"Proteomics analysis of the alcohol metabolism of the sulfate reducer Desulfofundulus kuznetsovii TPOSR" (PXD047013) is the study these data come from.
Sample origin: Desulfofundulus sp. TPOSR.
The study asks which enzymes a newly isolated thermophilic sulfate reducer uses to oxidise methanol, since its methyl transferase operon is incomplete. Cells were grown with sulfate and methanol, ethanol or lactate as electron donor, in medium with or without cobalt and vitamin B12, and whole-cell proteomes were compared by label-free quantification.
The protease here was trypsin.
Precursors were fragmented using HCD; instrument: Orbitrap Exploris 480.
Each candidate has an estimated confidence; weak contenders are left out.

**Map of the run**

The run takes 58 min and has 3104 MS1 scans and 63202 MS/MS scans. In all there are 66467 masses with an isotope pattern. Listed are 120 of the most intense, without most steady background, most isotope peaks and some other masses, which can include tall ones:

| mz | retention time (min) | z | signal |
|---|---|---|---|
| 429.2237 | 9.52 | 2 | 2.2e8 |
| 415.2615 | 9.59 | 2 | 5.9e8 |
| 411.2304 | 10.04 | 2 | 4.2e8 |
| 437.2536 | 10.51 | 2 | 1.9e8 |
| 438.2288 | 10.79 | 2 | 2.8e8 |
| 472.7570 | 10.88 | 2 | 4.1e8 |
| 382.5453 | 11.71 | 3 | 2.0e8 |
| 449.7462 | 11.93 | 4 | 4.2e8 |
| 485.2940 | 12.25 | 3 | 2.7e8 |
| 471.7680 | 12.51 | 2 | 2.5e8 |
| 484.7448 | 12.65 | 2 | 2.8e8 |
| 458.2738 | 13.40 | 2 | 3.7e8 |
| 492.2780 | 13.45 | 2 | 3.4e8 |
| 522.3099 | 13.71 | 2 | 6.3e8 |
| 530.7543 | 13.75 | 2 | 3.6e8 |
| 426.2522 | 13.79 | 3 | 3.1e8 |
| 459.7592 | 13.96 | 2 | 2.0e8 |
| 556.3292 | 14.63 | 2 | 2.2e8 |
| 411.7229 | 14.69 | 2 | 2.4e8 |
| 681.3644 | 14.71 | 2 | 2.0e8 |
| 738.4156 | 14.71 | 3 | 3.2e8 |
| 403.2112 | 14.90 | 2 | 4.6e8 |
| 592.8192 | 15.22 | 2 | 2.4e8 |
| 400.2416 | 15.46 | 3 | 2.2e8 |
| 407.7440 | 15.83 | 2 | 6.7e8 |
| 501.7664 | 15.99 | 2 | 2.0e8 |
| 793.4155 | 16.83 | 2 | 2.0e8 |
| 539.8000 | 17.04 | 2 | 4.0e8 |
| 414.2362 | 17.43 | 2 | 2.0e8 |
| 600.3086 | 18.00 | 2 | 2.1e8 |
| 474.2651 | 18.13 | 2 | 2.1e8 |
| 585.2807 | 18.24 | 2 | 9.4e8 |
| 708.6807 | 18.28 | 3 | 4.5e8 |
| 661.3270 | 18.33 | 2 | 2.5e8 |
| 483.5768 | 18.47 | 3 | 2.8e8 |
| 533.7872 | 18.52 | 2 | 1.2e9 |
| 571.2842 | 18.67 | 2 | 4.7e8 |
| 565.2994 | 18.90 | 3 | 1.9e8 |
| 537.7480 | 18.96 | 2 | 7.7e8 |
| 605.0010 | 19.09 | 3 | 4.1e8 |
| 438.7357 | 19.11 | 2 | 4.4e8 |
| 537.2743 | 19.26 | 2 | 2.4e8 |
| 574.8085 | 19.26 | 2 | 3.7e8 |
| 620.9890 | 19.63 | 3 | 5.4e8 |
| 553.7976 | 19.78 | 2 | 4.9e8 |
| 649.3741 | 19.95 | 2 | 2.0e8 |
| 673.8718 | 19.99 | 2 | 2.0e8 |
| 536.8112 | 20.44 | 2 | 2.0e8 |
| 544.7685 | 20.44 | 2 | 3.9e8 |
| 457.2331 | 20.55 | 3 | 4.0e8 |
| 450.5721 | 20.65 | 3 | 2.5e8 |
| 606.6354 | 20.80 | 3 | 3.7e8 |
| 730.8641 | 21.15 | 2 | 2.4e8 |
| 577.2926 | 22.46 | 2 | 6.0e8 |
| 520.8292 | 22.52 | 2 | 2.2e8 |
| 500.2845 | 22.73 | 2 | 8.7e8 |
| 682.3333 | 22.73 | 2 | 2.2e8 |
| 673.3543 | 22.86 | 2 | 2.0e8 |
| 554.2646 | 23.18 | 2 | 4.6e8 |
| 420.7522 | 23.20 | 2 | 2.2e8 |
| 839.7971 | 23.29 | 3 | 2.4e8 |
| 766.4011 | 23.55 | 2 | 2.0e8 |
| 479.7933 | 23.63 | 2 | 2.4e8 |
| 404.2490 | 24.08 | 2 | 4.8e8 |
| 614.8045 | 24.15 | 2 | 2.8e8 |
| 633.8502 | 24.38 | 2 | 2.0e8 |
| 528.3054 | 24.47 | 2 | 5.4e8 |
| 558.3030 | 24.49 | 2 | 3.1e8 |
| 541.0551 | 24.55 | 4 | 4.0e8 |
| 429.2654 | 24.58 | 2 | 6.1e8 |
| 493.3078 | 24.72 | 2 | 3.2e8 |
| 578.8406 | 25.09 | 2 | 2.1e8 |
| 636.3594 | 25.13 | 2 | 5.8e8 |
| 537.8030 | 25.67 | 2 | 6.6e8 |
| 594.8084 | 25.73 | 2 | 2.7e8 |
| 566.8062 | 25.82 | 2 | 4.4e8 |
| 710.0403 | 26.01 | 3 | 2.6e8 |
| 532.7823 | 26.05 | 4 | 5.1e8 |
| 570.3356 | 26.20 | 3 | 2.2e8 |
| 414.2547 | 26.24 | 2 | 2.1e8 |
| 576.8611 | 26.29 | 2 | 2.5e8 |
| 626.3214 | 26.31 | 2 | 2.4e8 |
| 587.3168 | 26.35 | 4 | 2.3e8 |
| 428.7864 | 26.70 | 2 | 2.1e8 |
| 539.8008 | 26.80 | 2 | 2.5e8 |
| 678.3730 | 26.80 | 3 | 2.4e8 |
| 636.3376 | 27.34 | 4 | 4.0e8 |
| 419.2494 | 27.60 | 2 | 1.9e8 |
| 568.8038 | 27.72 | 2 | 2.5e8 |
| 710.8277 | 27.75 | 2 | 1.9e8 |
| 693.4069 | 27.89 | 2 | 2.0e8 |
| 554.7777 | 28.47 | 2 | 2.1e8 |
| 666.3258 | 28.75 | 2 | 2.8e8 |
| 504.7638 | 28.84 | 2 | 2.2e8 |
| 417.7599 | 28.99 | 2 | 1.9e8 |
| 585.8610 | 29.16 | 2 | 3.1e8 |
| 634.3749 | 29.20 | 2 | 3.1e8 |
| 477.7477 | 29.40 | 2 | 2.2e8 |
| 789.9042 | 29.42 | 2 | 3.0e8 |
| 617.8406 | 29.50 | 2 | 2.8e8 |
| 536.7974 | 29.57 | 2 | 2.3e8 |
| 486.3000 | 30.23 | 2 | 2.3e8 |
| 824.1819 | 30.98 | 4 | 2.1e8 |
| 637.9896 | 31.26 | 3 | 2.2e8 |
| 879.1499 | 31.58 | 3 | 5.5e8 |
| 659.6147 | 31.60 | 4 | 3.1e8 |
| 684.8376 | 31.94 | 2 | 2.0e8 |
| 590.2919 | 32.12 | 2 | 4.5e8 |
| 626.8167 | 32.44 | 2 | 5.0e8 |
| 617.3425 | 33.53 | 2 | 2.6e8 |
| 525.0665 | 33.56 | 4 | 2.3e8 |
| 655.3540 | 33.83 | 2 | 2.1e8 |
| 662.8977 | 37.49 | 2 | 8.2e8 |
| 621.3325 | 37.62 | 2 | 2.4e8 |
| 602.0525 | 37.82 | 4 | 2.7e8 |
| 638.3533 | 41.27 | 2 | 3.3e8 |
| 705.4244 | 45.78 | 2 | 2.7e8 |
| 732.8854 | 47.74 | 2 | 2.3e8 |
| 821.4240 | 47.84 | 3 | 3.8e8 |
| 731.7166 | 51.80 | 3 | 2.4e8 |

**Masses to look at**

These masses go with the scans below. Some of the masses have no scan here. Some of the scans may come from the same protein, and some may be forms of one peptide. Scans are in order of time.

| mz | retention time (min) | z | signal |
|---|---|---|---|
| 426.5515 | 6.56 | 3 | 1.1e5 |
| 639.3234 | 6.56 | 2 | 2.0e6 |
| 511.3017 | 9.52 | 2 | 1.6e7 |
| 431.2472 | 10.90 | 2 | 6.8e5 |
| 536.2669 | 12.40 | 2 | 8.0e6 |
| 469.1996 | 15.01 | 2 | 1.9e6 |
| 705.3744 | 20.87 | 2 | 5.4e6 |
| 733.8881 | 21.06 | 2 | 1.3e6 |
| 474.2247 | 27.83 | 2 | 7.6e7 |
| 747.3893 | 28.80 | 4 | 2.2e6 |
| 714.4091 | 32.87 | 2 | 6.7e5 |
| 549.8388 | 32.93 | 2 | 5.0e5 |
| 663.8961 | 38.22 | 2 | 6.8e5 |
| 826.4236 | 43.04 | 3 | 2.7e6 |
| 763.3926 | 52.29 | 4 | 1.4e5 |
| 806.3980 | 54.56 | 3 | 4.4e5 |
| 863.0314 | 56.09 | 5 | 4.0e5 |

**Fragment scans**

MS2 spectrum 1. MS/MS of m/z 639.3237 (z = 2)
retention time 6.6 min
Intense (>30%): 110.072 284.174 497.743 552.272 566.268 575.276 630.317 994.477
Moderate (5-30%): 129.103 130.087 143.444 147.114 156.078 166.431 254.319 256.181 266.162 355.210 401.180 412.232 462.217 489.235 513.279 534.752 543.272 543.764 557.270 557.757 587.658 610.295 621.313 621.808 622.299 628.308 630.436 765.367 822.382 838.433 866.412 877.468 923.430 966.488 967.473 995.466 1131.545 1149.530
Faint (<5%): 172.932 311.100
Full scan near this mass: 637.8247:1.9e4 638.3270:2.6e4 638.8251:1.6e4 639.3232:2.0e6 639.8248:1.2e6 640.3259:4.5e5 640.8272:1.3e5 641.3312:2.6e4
First choice: REDLNHTGAHK, almost certain
Fragment annotation: 147.114 is y1; 284.174 is y2; 355.210 is y3; 412.232 is y4; 513.279 is y5; 877.468 is y8; 401.180 is b3; 628.308 is b5; 765.367 is b6; 866.412 is b7; 923.430 is b8; 462.217 is b8²⁺; 994.477 is b9; 497.743 is b9²⁺; 1131.545 is b10; 566.268 is b10²⁺; 129.103 is y1-H2O; 130.087 is y1-NH3; 266.162 is y2-H2O; 552.272 is y10-H2O²⁺; 610.295 is b5-H2O; 489.235 is b9-NH3²⁺; 557.270 is b10-H2O²⁺; 557.757 is b10-NH3²⁺; 630.317 is precursor-H2O²⁺; 110.072 is Imm-H

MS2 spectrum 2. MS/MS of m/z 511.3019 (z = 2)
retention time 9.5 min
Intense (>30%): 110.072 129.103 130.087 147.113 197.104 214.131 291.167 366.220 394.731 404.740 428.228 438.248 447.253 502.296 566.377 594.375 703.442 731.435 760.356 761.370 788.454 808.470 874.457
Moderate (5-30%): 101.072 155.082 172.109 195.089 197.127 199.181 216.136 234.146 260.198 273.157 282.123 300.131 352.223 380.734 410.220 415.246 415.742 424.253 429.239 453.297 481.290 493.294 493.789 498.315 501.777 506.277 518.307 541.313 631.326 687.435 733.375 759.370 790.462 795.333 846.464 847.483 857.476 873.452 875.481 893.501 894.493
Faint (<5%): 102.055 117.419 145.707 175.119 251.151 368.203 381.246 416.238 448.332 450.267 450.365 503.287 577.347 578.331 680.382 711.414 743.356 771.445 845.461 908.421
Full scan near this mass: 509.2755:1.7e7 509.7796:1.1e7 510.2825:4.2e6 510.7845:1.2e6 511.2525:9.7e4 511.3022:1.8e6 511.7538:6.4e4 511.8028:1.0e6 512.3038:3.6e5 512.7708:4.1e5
First choice: GRPGILHGSK, almost certain
Fragment annotation: 147.113 is y1; 234.146 is y2; 291.167 is y3; 428.228 is y4; 541.313 is y5; 711.414 is y7; 808.470 is y8; 404.740 is y8²⁺; 214.131 is b2; 368.203 is b4; 481.290 is b5; 594.375 is b6; 731.435 is b7; 366.220 is b7²⁺; 788.454 is b8; 394.731 is b8²⁺; 875.481 is b9; 438.248 is b9²⁺; 129.103 is y1-H2O; 130.087 is y1-NH3; 216.136 is y2-H2O; 273.157 is y3-H2O; 410.220 is y4-H2O; 790.462 is y8-H2O; 197.104 is b2-NH3; 577.347 is b6-NH3; 857.476 is b9-H2O; 429.239 is b9-H2O²⁺; 453.297 is a5; 566.377 is a6; 703.442 is a7; 502.296 is precursor-H2O²⁺; 155.082 is PG internal; 195.089 is HG internal; 251.151 is LH internal; 282.123 is HGS internal; 518.307 is PGILH internal; 110.072 is Imm-H

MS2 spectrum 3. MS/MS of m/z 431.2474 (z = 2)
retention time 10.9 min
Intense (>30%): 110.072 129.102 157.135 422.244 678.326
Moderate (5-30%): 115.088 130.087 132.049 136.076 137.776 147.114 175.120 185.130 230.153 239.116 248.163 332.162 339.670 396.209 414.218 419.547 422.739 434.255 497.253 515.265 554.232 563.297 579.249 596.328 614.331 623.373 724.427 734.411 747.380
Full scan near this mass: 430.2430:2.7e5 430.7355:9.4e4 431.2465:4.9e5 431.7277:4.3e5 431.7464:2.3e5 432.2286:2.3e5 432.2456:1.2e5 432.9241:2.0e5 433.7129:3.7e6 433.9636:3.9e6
First choice: HTIYVTK, almost certain
Fragment annotation: 147.114 is y1; 248.163 is y2; 623.373 is y5; 724.427 is y6; 239.116 is b2; 515.265 is b4; 614.331 is b5; 129.102 is y1-H2O; 130.087 is y1-NH3; 230.153 is y2-H2O; 497.253 is b4-H2O; 596.328 is b5-H2O; 422.244 is precursor-H2O²⁺; 422.739 is precursor-NH3²⁺; 110.072 is Imm-H; 136.076 is Imm-Y

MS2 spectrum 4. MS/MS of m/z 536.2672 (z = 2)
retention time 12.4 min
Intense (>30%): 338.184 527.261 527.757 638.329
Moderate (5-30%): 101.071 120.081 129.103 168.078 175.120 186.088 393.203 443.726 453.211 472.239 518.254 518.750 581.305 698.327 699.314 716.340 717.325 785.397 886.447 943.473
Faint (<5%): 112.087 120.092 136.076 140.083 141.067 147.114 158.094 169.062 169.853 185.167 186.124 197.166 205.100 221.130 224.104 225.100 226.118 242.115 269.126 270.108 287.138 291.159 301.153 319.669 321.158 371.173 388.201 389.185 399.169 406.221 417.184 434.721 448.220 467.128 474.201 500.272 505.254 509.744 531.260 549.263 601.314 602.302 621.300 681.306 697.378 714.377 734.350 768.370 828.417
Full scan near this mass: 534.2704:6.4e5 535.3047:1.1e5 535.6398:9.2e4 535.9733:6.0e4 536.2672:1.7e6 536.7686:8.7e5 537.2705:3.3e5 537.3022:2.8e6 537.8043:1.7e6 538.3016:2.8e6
First choice: QGTFGKDYR, almost certain
Fragment annotation: 175.120 is y1; 338.184 is y2; 453.211 is y3; 581.305 is y4; 291.159 is y4²⁺; 638.329 is y5; 319.669 is y5²⁺; 785.397 is y6; 393.203 is y6²⁺; 886.447 is y7; 443.726 is y7²⁺; 943.473 is y8; 472.239 is y8²⁺; 186.088 is b2; 287.138 is b3; 734.350 is b7; 321.158 is y2-NH3; 621.300 is y5-NH3; 768.370 is y6-NH3; 434.721 is y7-H2O²⁺; 168.078 is b2-H2O; 169.062 is b2-NH3; 269.126 is b3-H2O; 270.108 is b3-NH3; 474.201 is b5-NH3; 601.314 is b6-H2O; 602.302 is b6-NH3; 716.340 is b7-H2O; 717.325 is b7-NH3; 101.071 is a1; 158.094 is a2; 527.261 is precursor-H2O²⁺; 527.757 is precursor-NH3²⁺; 186.124 is GK internal; 205.100 is FG internal; 301.153 is GKD internal; 448.220 is FGKD internal; 112.087 is Imm-R-NH3; 120.081 is Imm-F; 136.076 is Imm-Y

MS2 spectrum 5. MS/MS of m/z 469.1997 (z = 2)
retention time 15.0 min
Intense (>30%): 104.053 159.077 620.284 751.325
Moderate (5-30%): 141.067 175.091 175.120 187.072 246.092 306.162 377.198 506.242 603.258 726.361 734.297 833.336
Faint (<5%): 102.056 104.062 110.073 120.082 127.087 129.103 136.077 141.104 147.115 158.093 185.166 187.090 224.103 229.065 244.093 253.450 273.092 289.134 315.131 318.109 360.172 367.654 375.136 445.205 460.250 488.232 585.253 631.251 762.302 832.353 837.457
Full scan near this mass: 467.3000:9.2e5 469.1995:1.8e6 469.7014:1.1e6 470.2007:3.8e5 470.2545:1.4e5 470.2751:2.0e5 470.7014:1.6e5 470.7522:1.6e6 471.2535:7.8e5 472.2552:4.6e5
First choice: DAMNEAMR, almost certain
Fragment annotation: 175.120 is y1; 306.162 is y2; 377.198 is y3; 506.242 is y4; 620.284 is y5; 751.325 is y6; 187.072 is b2; 318.109 is b3; 158.093 is y1-NH3; 289.134 is y2-NH3; 360.172 is y3-NH3; 488.232 is y4-H2O; 603.258 is y5-NH3; 734.297 is y6-NH3; 367.654 is y6-NH3²⁺; 159.077 is a2; 244.093 is NE internal; 246.092 is MN internal; 315.131 is NEA internal; 375.136 is MNE internal; 102.056 is Imm-E; 104.053 is Imm-M

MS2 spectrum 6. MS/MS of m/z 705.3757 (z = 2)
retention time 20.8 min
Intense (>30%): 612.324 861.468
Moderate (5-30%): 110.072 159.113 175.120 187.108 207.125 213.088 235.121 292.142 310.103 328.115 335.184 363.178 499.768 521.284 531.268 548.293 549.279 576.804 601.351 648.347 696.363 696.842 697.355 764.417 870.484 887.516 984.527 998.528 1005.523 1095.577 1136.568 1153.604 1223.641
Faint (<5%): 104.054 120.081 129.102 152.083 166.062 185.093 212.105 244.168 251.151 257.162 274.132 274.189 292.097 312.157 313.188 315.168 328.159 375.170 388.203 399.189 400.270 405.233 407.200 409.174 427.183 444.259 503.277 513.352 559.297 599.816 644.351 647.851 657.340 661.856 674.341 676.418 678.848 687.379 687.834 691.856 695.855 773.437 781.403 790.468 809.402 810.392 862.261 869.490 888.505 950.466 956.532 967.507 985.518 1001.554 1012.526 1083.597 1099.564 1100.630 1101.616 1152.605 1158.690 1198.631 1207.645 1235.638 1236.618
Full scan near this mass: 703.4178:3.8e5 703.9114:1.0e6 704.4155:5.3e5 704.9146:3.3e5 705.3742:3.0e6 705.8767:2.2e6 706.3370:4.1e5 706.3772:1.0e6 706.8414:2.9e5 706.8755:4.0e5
First choice: SVAGPHPYPVMVR, almost certain
Fragment annotation: 175.120 is y1; 274.189 is y2; 405.233 is y3; 601.351 is y5; 764.417 is y6; 861.468 is y7; 998.528 is y8; 499.768 is y8²⁺; 1095.577 is y9; 548.293 is y9²⁺; 1152.605 is y10; 576.804 is y10²⁺; 1223.641 is y11; 612.324 is y11²⁺; 661.856 is y12²⁺; 187.108 is b2; 315.168 is b4; 549.279 is b6; 809.402 is b8; 1005.523 is b10; 1136.568 is b11; 1235.638 is b12; 257.162 is y2-NH3; 388.203 is y3-NH3; 531.268 is b6-H2O; 159.113 is a2; 521.284 is a6; 781.403 is a8; 696.363 is precursor-H2O²⁺; 207.125 is PH-CO internal; 235.121 is PH internal; 292.142 is GPH internal; 363.178 is AGPH internal; 104.054 is Imm-M; 110.072 is Imm-H; 1153.604 is y10 iso1

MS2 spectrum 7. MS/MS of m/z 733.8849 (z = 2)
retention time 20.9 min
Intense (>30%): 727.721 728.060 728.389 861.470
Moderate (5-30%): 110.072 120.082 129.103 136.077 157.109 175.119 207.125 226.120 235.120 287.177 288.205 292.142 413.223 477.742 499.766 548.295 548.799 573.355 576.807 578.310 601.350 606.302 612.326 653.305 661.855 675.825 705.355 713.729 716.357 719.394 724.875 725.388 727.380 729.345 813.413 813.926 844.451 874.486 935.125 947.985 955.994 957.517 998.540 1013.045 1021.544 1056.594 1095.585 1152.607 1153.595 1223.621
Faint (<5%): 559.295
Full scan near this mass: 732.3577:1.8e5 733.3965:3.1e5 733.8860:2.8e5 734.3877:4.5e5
Against scan 6, the neutral mass is about 57.02 Da heavier. Recurring here: scan 6's y8, y8²⁺, y9, y9²⁺, y10, y10²⁺, y11²⁺ and y12²⁺. Moved by the same mass: scan 6's b6 to 606.302 (b7 here).
First choice: GSVAGPHPYPVMVR, almost certain
Fragment annotation: 175.119 is y1; 601.350 is y5; 861.470 is y7; 998.540 is y8; 499.766 is y8²⁺; 1095.585 is y9; 548.295 is y9²⁺; 1152.607 is y10; 576.807 is y10²⁺; 612.326 is y11²⁺; 661.855 is y12²⁺; 606.302 is b7; 157.109 is y1-H2O; 844.451 is y7-NH3; 226.120 is b3-H2O; 578.310 is a7; 724.875 is precursor-H2O²⁺; 207.125 is PH-CO internal; 235.120 is PH internal; 292.142 is GPH internal; 110.072 is Imm-H; 136.077 is Imm-Y; 548.799 is y9²⁺ iso1

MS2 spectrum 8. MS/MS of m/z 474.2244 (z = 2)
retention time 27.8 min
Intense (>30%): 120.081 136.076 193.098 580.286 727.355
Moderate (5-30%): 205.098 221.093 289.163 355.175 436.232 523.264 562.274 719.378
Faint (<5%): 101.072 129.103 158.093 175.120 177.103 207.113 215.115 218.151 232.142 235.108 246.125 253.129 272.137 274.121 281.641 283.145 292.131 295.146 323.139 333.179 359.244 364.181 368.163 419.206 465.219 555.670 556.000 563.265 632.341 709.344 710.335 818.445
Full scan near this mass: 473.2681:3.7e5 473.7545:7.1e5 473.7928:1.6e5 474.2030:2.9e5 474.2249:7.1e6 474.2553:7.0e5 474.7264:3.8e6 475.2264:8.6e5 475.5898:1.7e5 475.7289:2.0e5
First choice: GYFGSFGGR, almost certain
Fragment annotation: 175.120 is y1; 232.142 is y2; 289.163 is y3; 436.232 is y4; 523.264 is y5; 580.286 is y6; 727.355 is y7; 364.181 is y7²⁺; 221.093 is b2; 368.163 is b3; 158.093 is y1-NH3; 215.115 is y2-NH3; 272.137 is y3-NH3; 419.206 is y4-NH3; 253.129 is y5-H2O²⁺; 562.274 is y6-H2O; 563.265 is y6-NH3; 281.641 is y6-H2O²⁺; 709.344 is y7-H2O; 710.335 is y7-NH3; 355.175 is y7-H2O²⁺; 193.098 is a2; 465.219 is precursor-H2O²⁺; 177.103 is FG-CO internal; 205.098 is FG internal; 207.113 is SF-CO internal; 235.108 is SF internal; 274.121 is FGS-H2O internal; 292.131 is FGS internal; 120.081 is Imm-F; 136.076 is Imm-Y

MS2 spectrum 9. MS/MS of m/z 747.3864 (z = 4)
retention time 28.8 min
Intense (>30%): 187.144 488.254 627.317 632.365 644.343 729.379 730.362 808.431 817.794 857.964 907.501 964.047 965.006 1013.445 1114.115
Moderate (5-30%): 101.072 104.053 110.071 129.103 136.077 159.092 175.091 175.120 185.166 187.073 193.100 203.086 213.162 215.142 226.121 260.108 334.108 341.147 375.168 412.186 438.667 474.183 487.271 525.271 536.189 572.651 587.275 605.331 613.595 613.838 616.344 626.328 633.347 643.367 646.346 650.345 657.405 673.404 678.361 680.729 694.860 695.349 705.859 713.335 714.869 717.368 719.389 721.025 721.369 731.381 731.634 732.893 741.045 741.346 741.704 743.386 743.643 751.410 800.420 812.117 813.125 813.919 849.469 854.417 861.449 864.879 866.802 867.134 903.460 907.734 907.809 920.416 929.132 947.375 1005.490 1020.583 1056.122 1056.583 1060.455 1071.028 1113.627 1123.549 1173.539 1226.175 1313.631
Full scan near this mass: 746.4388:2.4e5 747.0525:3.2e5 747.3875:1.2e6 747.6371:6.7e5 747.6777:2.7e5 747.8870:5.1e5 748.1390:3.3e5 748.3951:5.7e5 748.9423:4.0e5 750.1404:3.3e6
First choice: MAGEM(+15.99)PQDAIIVVNLSGRGDKDVQTVAR, almost certain
Fragment annotation: 175.120 is y1; 673.404 is y6; 694.860 is y13²⁺; 751.410 is y14²⁺; 808.431 is y15²⁺; 857.964 is y16²⁺; 907.501 is y17²⁺; 605.331 is y17³⁺; 964.047 is y18²⁺; 1020.583 is y19²⁺; 680.729 is y19³⁺; 1056.122 is y20²⁺; 1113.627 is y21²⁺; 1226.175 is y23²⁺; 817.794 is y23³⁺; 866.802 is y24³⁺; 203.086 is b2; 260.108 is b3; 536.189 is b5; 947.375 is b9; 1060.455 is b10; 1173.539 is b11; 613.838 is y11-H2O²⁺; 849.469 is y16-NH3²⁺; 175.091 is a2; 334.108 is GEM(+15.99) internal; 341.147 is PQD internal; 412.186 is PQDA internal; 525.271 is PQDAI internal; 101.072 is Imm-Q; 104.053 is Imm-M; 867.134 is y24³⁺ iso1

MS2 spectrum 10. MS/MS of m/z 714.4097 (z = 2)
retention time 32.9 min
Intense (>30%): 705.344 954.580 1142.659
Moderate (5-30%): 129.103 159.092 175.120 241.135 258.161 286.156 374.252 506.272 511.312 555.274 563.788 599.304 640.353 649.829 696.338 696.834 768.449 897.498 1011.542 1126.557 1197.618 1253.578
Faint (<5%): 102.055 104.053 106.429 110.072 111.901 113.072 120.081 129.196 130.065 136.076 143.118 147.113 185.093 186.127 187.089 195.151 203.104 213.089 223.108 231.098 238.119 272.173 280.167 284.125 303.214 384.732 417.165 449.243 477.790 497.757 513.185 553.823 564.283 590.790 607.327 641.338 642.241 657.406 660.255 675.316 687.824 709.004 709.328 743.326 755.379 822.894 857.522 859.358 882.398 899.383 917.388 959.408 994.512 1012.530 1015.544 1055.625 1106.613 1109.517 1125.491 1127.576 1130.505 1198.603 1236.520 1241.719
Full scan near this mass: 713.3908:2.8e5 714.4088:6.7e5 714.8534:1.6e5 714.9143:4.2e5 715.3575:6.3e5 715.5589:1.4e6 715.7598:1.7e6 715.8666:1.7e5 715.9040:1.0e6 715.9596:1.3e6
First choice: WVSTPSLQLVAAR, almost certain
Fragment annotation: 175.120 is y1; 657.406 is y6; 857.522 is y8; 954.580 is y9; 477.790 is y9²⁺; 1055.625 is y10; 1142.659 is y11; 1241.719 is y12; 286.156 is b2; 258.161 is a2; 159.092 is Imm-W

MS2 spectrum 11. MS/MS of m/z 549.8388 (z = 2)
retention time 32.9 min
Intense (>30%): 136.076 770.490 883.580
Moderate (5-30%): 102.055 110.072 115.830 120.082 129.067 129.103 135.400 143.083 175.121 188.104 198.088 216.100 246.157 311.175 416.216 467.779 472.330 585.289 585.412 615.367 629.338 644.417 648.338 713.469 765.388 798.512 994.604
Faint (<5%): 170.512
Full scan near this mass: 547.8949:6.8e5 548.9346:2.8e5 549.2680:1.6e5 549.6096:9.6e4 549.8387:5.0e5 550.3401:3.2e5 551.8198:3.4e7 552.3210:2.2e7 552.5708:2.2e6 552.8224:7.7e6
First choice: NTIGQILLAR, almost certain
Fragment annotation: 175.121 is y1; 246.157 is y2; 472.330 is y4; 585.412 is y5; 713.469 is y6; 770.490 is y7; 883.580 is y8; 216.100 is b2; 198.088 is b2-H2O; 311.175 is b3-H2O; 188.104 is a2

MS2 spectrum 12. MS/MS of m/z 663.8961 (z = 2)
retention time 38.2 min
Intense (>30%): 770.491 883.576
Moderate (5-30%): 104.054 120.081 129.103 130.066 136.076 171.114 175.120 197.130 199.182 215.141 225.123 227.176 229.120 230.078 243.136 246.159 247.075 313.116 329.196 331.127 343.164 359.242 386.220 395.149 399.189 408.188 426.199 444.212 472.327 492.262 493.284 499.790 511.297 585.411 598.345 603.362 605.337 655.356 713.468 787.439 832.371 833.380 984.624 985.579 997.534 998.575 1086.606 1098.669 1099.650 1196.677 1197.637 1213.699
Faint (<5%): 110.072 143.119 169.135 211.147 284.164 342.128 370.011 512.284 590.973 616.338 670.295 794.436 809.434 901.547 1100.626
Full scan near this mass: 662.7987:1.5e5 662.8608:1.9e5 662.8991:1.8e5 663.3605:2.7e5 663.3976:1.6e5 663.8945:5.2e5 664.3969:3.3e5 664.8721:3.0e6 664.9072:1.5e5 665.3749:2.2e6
Against scan 11, this peptide measures about 228.11 Da heavier. Shared peaks include that scan's y1, y2, y4, y5, y6, y7 and y8. Moved by the same mass: scan 11's b2 to 444.212 (b4 here).
First choice: IN(+0.98)NTIGQILLAR, highly likely
Fragment annotation: 175.120 is y1; 246.159 is y2; 359.242 is y3; 472.327 is y4; 585.411 is y5; 713.468 is y6; 770.491 is y7; 883.576 is y8; 984.624 is y9; 1098.669 is y10; 1213.699 is y11; 229.120 is b2; 343.164 is b3; 444.212 is b4; 1196.677 is y11-NH3; 598.345 is y11-H2O²⁺; 426.199 is b4-H2O; 143.119 is IG-CO internal; 171.114 is IG internal; 197.130 is TI-H2O internal; 199.182 is IL-CO internal; 215.141 is TI internal; 227.176 is IL internal; 230.078 is N(+0.98)N internal; 313.116 is N(+0.98)NT-H2O internal; 331.127 is N(+0.98)NT internal

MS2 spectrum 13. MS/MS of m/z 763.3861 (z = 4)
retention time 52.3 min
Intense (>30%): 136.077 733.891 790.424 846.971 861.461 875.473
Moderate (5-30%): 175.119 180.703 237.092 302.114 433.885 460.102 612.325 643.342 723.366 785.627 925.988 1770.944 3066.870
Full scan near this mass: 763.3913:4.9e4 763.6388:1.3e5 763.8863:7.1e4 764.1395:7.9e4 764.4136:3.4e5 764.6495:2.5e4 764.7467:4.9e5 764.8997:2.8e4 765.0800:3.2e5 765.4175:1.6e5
Compared with scan 7, this peptide measures about 1583.76 Da heavier. Recurring here: that scan's y1, y7 and y11²⁺.
First choice: DWVTNVDTTYYLIGSVAGPHPYPVMVR, highly likely
Fragment annotation: 175.119 is y1; 861.461 is y7; 612.325 is y11²⁺; 733.891 is y14²⁺; 790.424 is y15²⁺; 846.971 is y16²⁺; 302.114 is b2; 136.077 is Imm-Y

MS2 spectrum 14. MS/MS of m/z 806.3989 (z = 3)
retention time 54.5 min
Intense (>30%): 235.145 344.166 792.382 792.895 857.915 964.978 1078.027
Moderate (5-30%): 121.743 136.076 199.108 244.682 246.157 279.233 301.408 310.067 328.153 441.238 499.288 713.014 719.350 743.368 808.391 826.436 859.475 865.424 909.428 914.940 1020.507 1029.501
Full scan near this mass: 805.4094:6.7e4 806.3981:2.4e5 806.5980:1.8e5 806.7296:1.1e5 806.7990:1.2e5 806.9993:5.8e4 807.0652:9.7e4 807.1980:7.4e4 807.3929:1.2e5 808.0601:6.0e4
First choice: YVPETLMPALEELTAAYQEAR with a sodium ion in place of a proton (+21.982 Da) (unlocalised), about even
Fragment annotation: 246.157 is y2; 808.391 is y7; 909.428 is y8; 792.382 is y14²⁺; 857.915 is y15²⁺; 964.978 is y17²⁺; 1029.501 is y18²⁺; 1078.027 is y19²⁺; 719.350 is y6-H2O; 1020.507 is y18-H2O²⁺; 235.145 is a2; 328.153 is PET internal; 441.238 is PETL internal; 136.076 is Imm-Y

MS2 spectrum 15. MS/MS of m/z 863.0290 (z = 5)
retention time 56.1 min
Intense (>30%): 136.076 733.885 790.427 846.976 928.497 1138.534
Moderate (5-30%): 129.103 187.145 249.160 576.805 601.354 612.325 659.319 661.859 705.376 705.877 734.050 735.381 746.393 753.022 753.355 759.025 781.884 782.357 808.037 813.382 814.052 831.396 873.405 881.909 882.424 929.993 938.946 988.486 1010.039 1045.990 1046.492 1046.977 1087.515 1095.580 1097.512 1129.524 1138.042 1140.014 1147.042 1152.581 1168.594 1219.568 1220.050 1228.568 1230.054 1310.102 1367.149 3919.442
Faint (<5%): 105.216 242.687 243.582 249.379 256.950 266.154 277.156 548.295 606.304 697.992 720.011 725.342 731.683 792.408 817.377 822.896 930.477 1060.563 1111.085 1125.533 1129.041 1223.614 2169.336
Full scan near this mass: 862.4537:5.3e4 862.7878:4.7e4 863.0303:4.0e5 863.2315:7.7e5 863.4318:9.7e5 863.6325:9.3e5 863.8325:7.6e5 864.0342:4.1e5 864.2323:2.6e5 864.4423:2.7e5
Compared with scan 13, this peptide measures about 1260.59 Da heavier. Shared peaks include that scan's y11²⁺, y14²⁺, y15²⁺ and y16²⁺.
First choice: TLKDAMNEAMRDWVTNVDTTYYLIGSVAGPHPYPVMVR, highly likely
Fragment annotation: 601.354 is y5; 1095.580 is y9; 548.295 is y9²⁺; 576.805 is y10²⁺; 612.325 is y11²⁺; 661.859 is y12²⁺; 705.376 is y13²⁺; 733.885 is y14²⁺; 790.427 is y15²⁺; 846.976 is y16²⁺; 928.497 is y17²⁺; 1010.039 is y18²⁺; 1060.563 is y19²⁺; 1111.085 is y20²⁺; 1168.594 is y21²⁺; 831.396 is b14²⁺; 881.909 is b15²⁺; 938.946 is b16²⁺; 988.486 is b17²⁺; 659.319 is b17³⁺; 1045.990 is b18²⁺; 1147.042 is b20²⁺; 1228.568 is b21²⁺; 1310.102 is b22²⁺; 873.405 is b15-NH3²⁺; 1087.515 is b19-H2O²⁺; 1138.042 is b20-H2O²⁺; 1138.534 is b20-NH3²⁺; 1219.568 is b21-H2O²⁺; 1220.050 is b21-NH3²⁺; 187.145 is a2; 249.160 is YL-CO internal; 277.156 is YL internal; 136.076 is Imm-Y; 705.877 is y13²⁺ iso1; 1046.492 is b18²⁺ iso1

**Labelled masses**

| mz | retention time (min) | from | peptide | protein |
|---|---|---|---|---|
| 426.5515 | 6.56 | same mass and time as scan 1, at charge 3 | REDLNHTGAHK | trpB |
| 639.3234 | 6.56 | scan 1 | REDLNHTGAHK | trpB |
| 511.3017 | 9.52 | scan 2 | GRPGILHGSK | trpB |
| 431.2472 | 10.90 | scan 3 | HTIYVTK | cas7b |
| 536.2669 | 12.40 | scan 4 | QGTFGKDYR | cas7b |
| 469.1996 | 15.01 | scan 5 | DAMNEAMR | trpB |
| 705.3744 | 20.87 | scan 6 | SVAGPHPYPVMVR | trpB |
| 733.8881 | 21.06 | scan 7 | GSVAGPHPYPVMVR | trpB |
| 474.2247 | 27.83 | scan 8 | GYFGSFGGR | trpB |
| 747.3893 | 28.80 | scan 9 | MAGEM(+15.99)PQDAIIVVNLSGRGDKDVQTVAR | trpB |
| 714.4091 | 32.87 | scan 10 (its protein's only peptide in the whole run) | WVSTPSLQLVAAR | Carboxyl-terminal processing protease (A0A1M6FAD3) (rests on one peptide) |
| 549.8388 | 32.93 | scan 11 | NTIGQILLAR | trpB |
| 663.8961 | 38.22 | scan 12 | IN(+0.98)NTIGQILLAR | trpB |
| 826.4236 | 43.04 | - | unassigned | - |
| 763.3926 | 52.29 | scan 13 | DWVTNVDTTYYLIGSVAGPHPYPVMVR | trpB |
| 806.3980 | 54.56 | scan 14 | YVPETLMPALEELTAAYQEAR with a sodium ion in place of a proton (+21.982 Da); the site is not settled (only a guess) | trpB, if the peptide is right |
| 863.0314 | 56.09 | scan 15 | TLKDAMNEAMRDWVTNVDTTYYLIGSVAGPHPYPVMVR | trpB |

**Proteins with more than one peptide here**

- Scans 1, 2, 5, 6, 7, 8, 9, 11, 12, 13 and 15: 11 peptides of Tryptophan synthase beta chain (trpB, A0A1M6HGP1, Desulfofundulus thermosubterraneus). These scans cover residues 8-16, 79-101, 167-204, 276-285 and 363-390 of its 396 residues. Scan 14 may belong here too.
- Scans 3 and 4: 2 peptides of Type I-B CRISPR-associated protein Cas7/Csh2 (cas7b, A0A6N7ITF1, Desulfofundulus thermobenzoicus). These scans cover residues 61-67 and 158-166 of its 322 residues.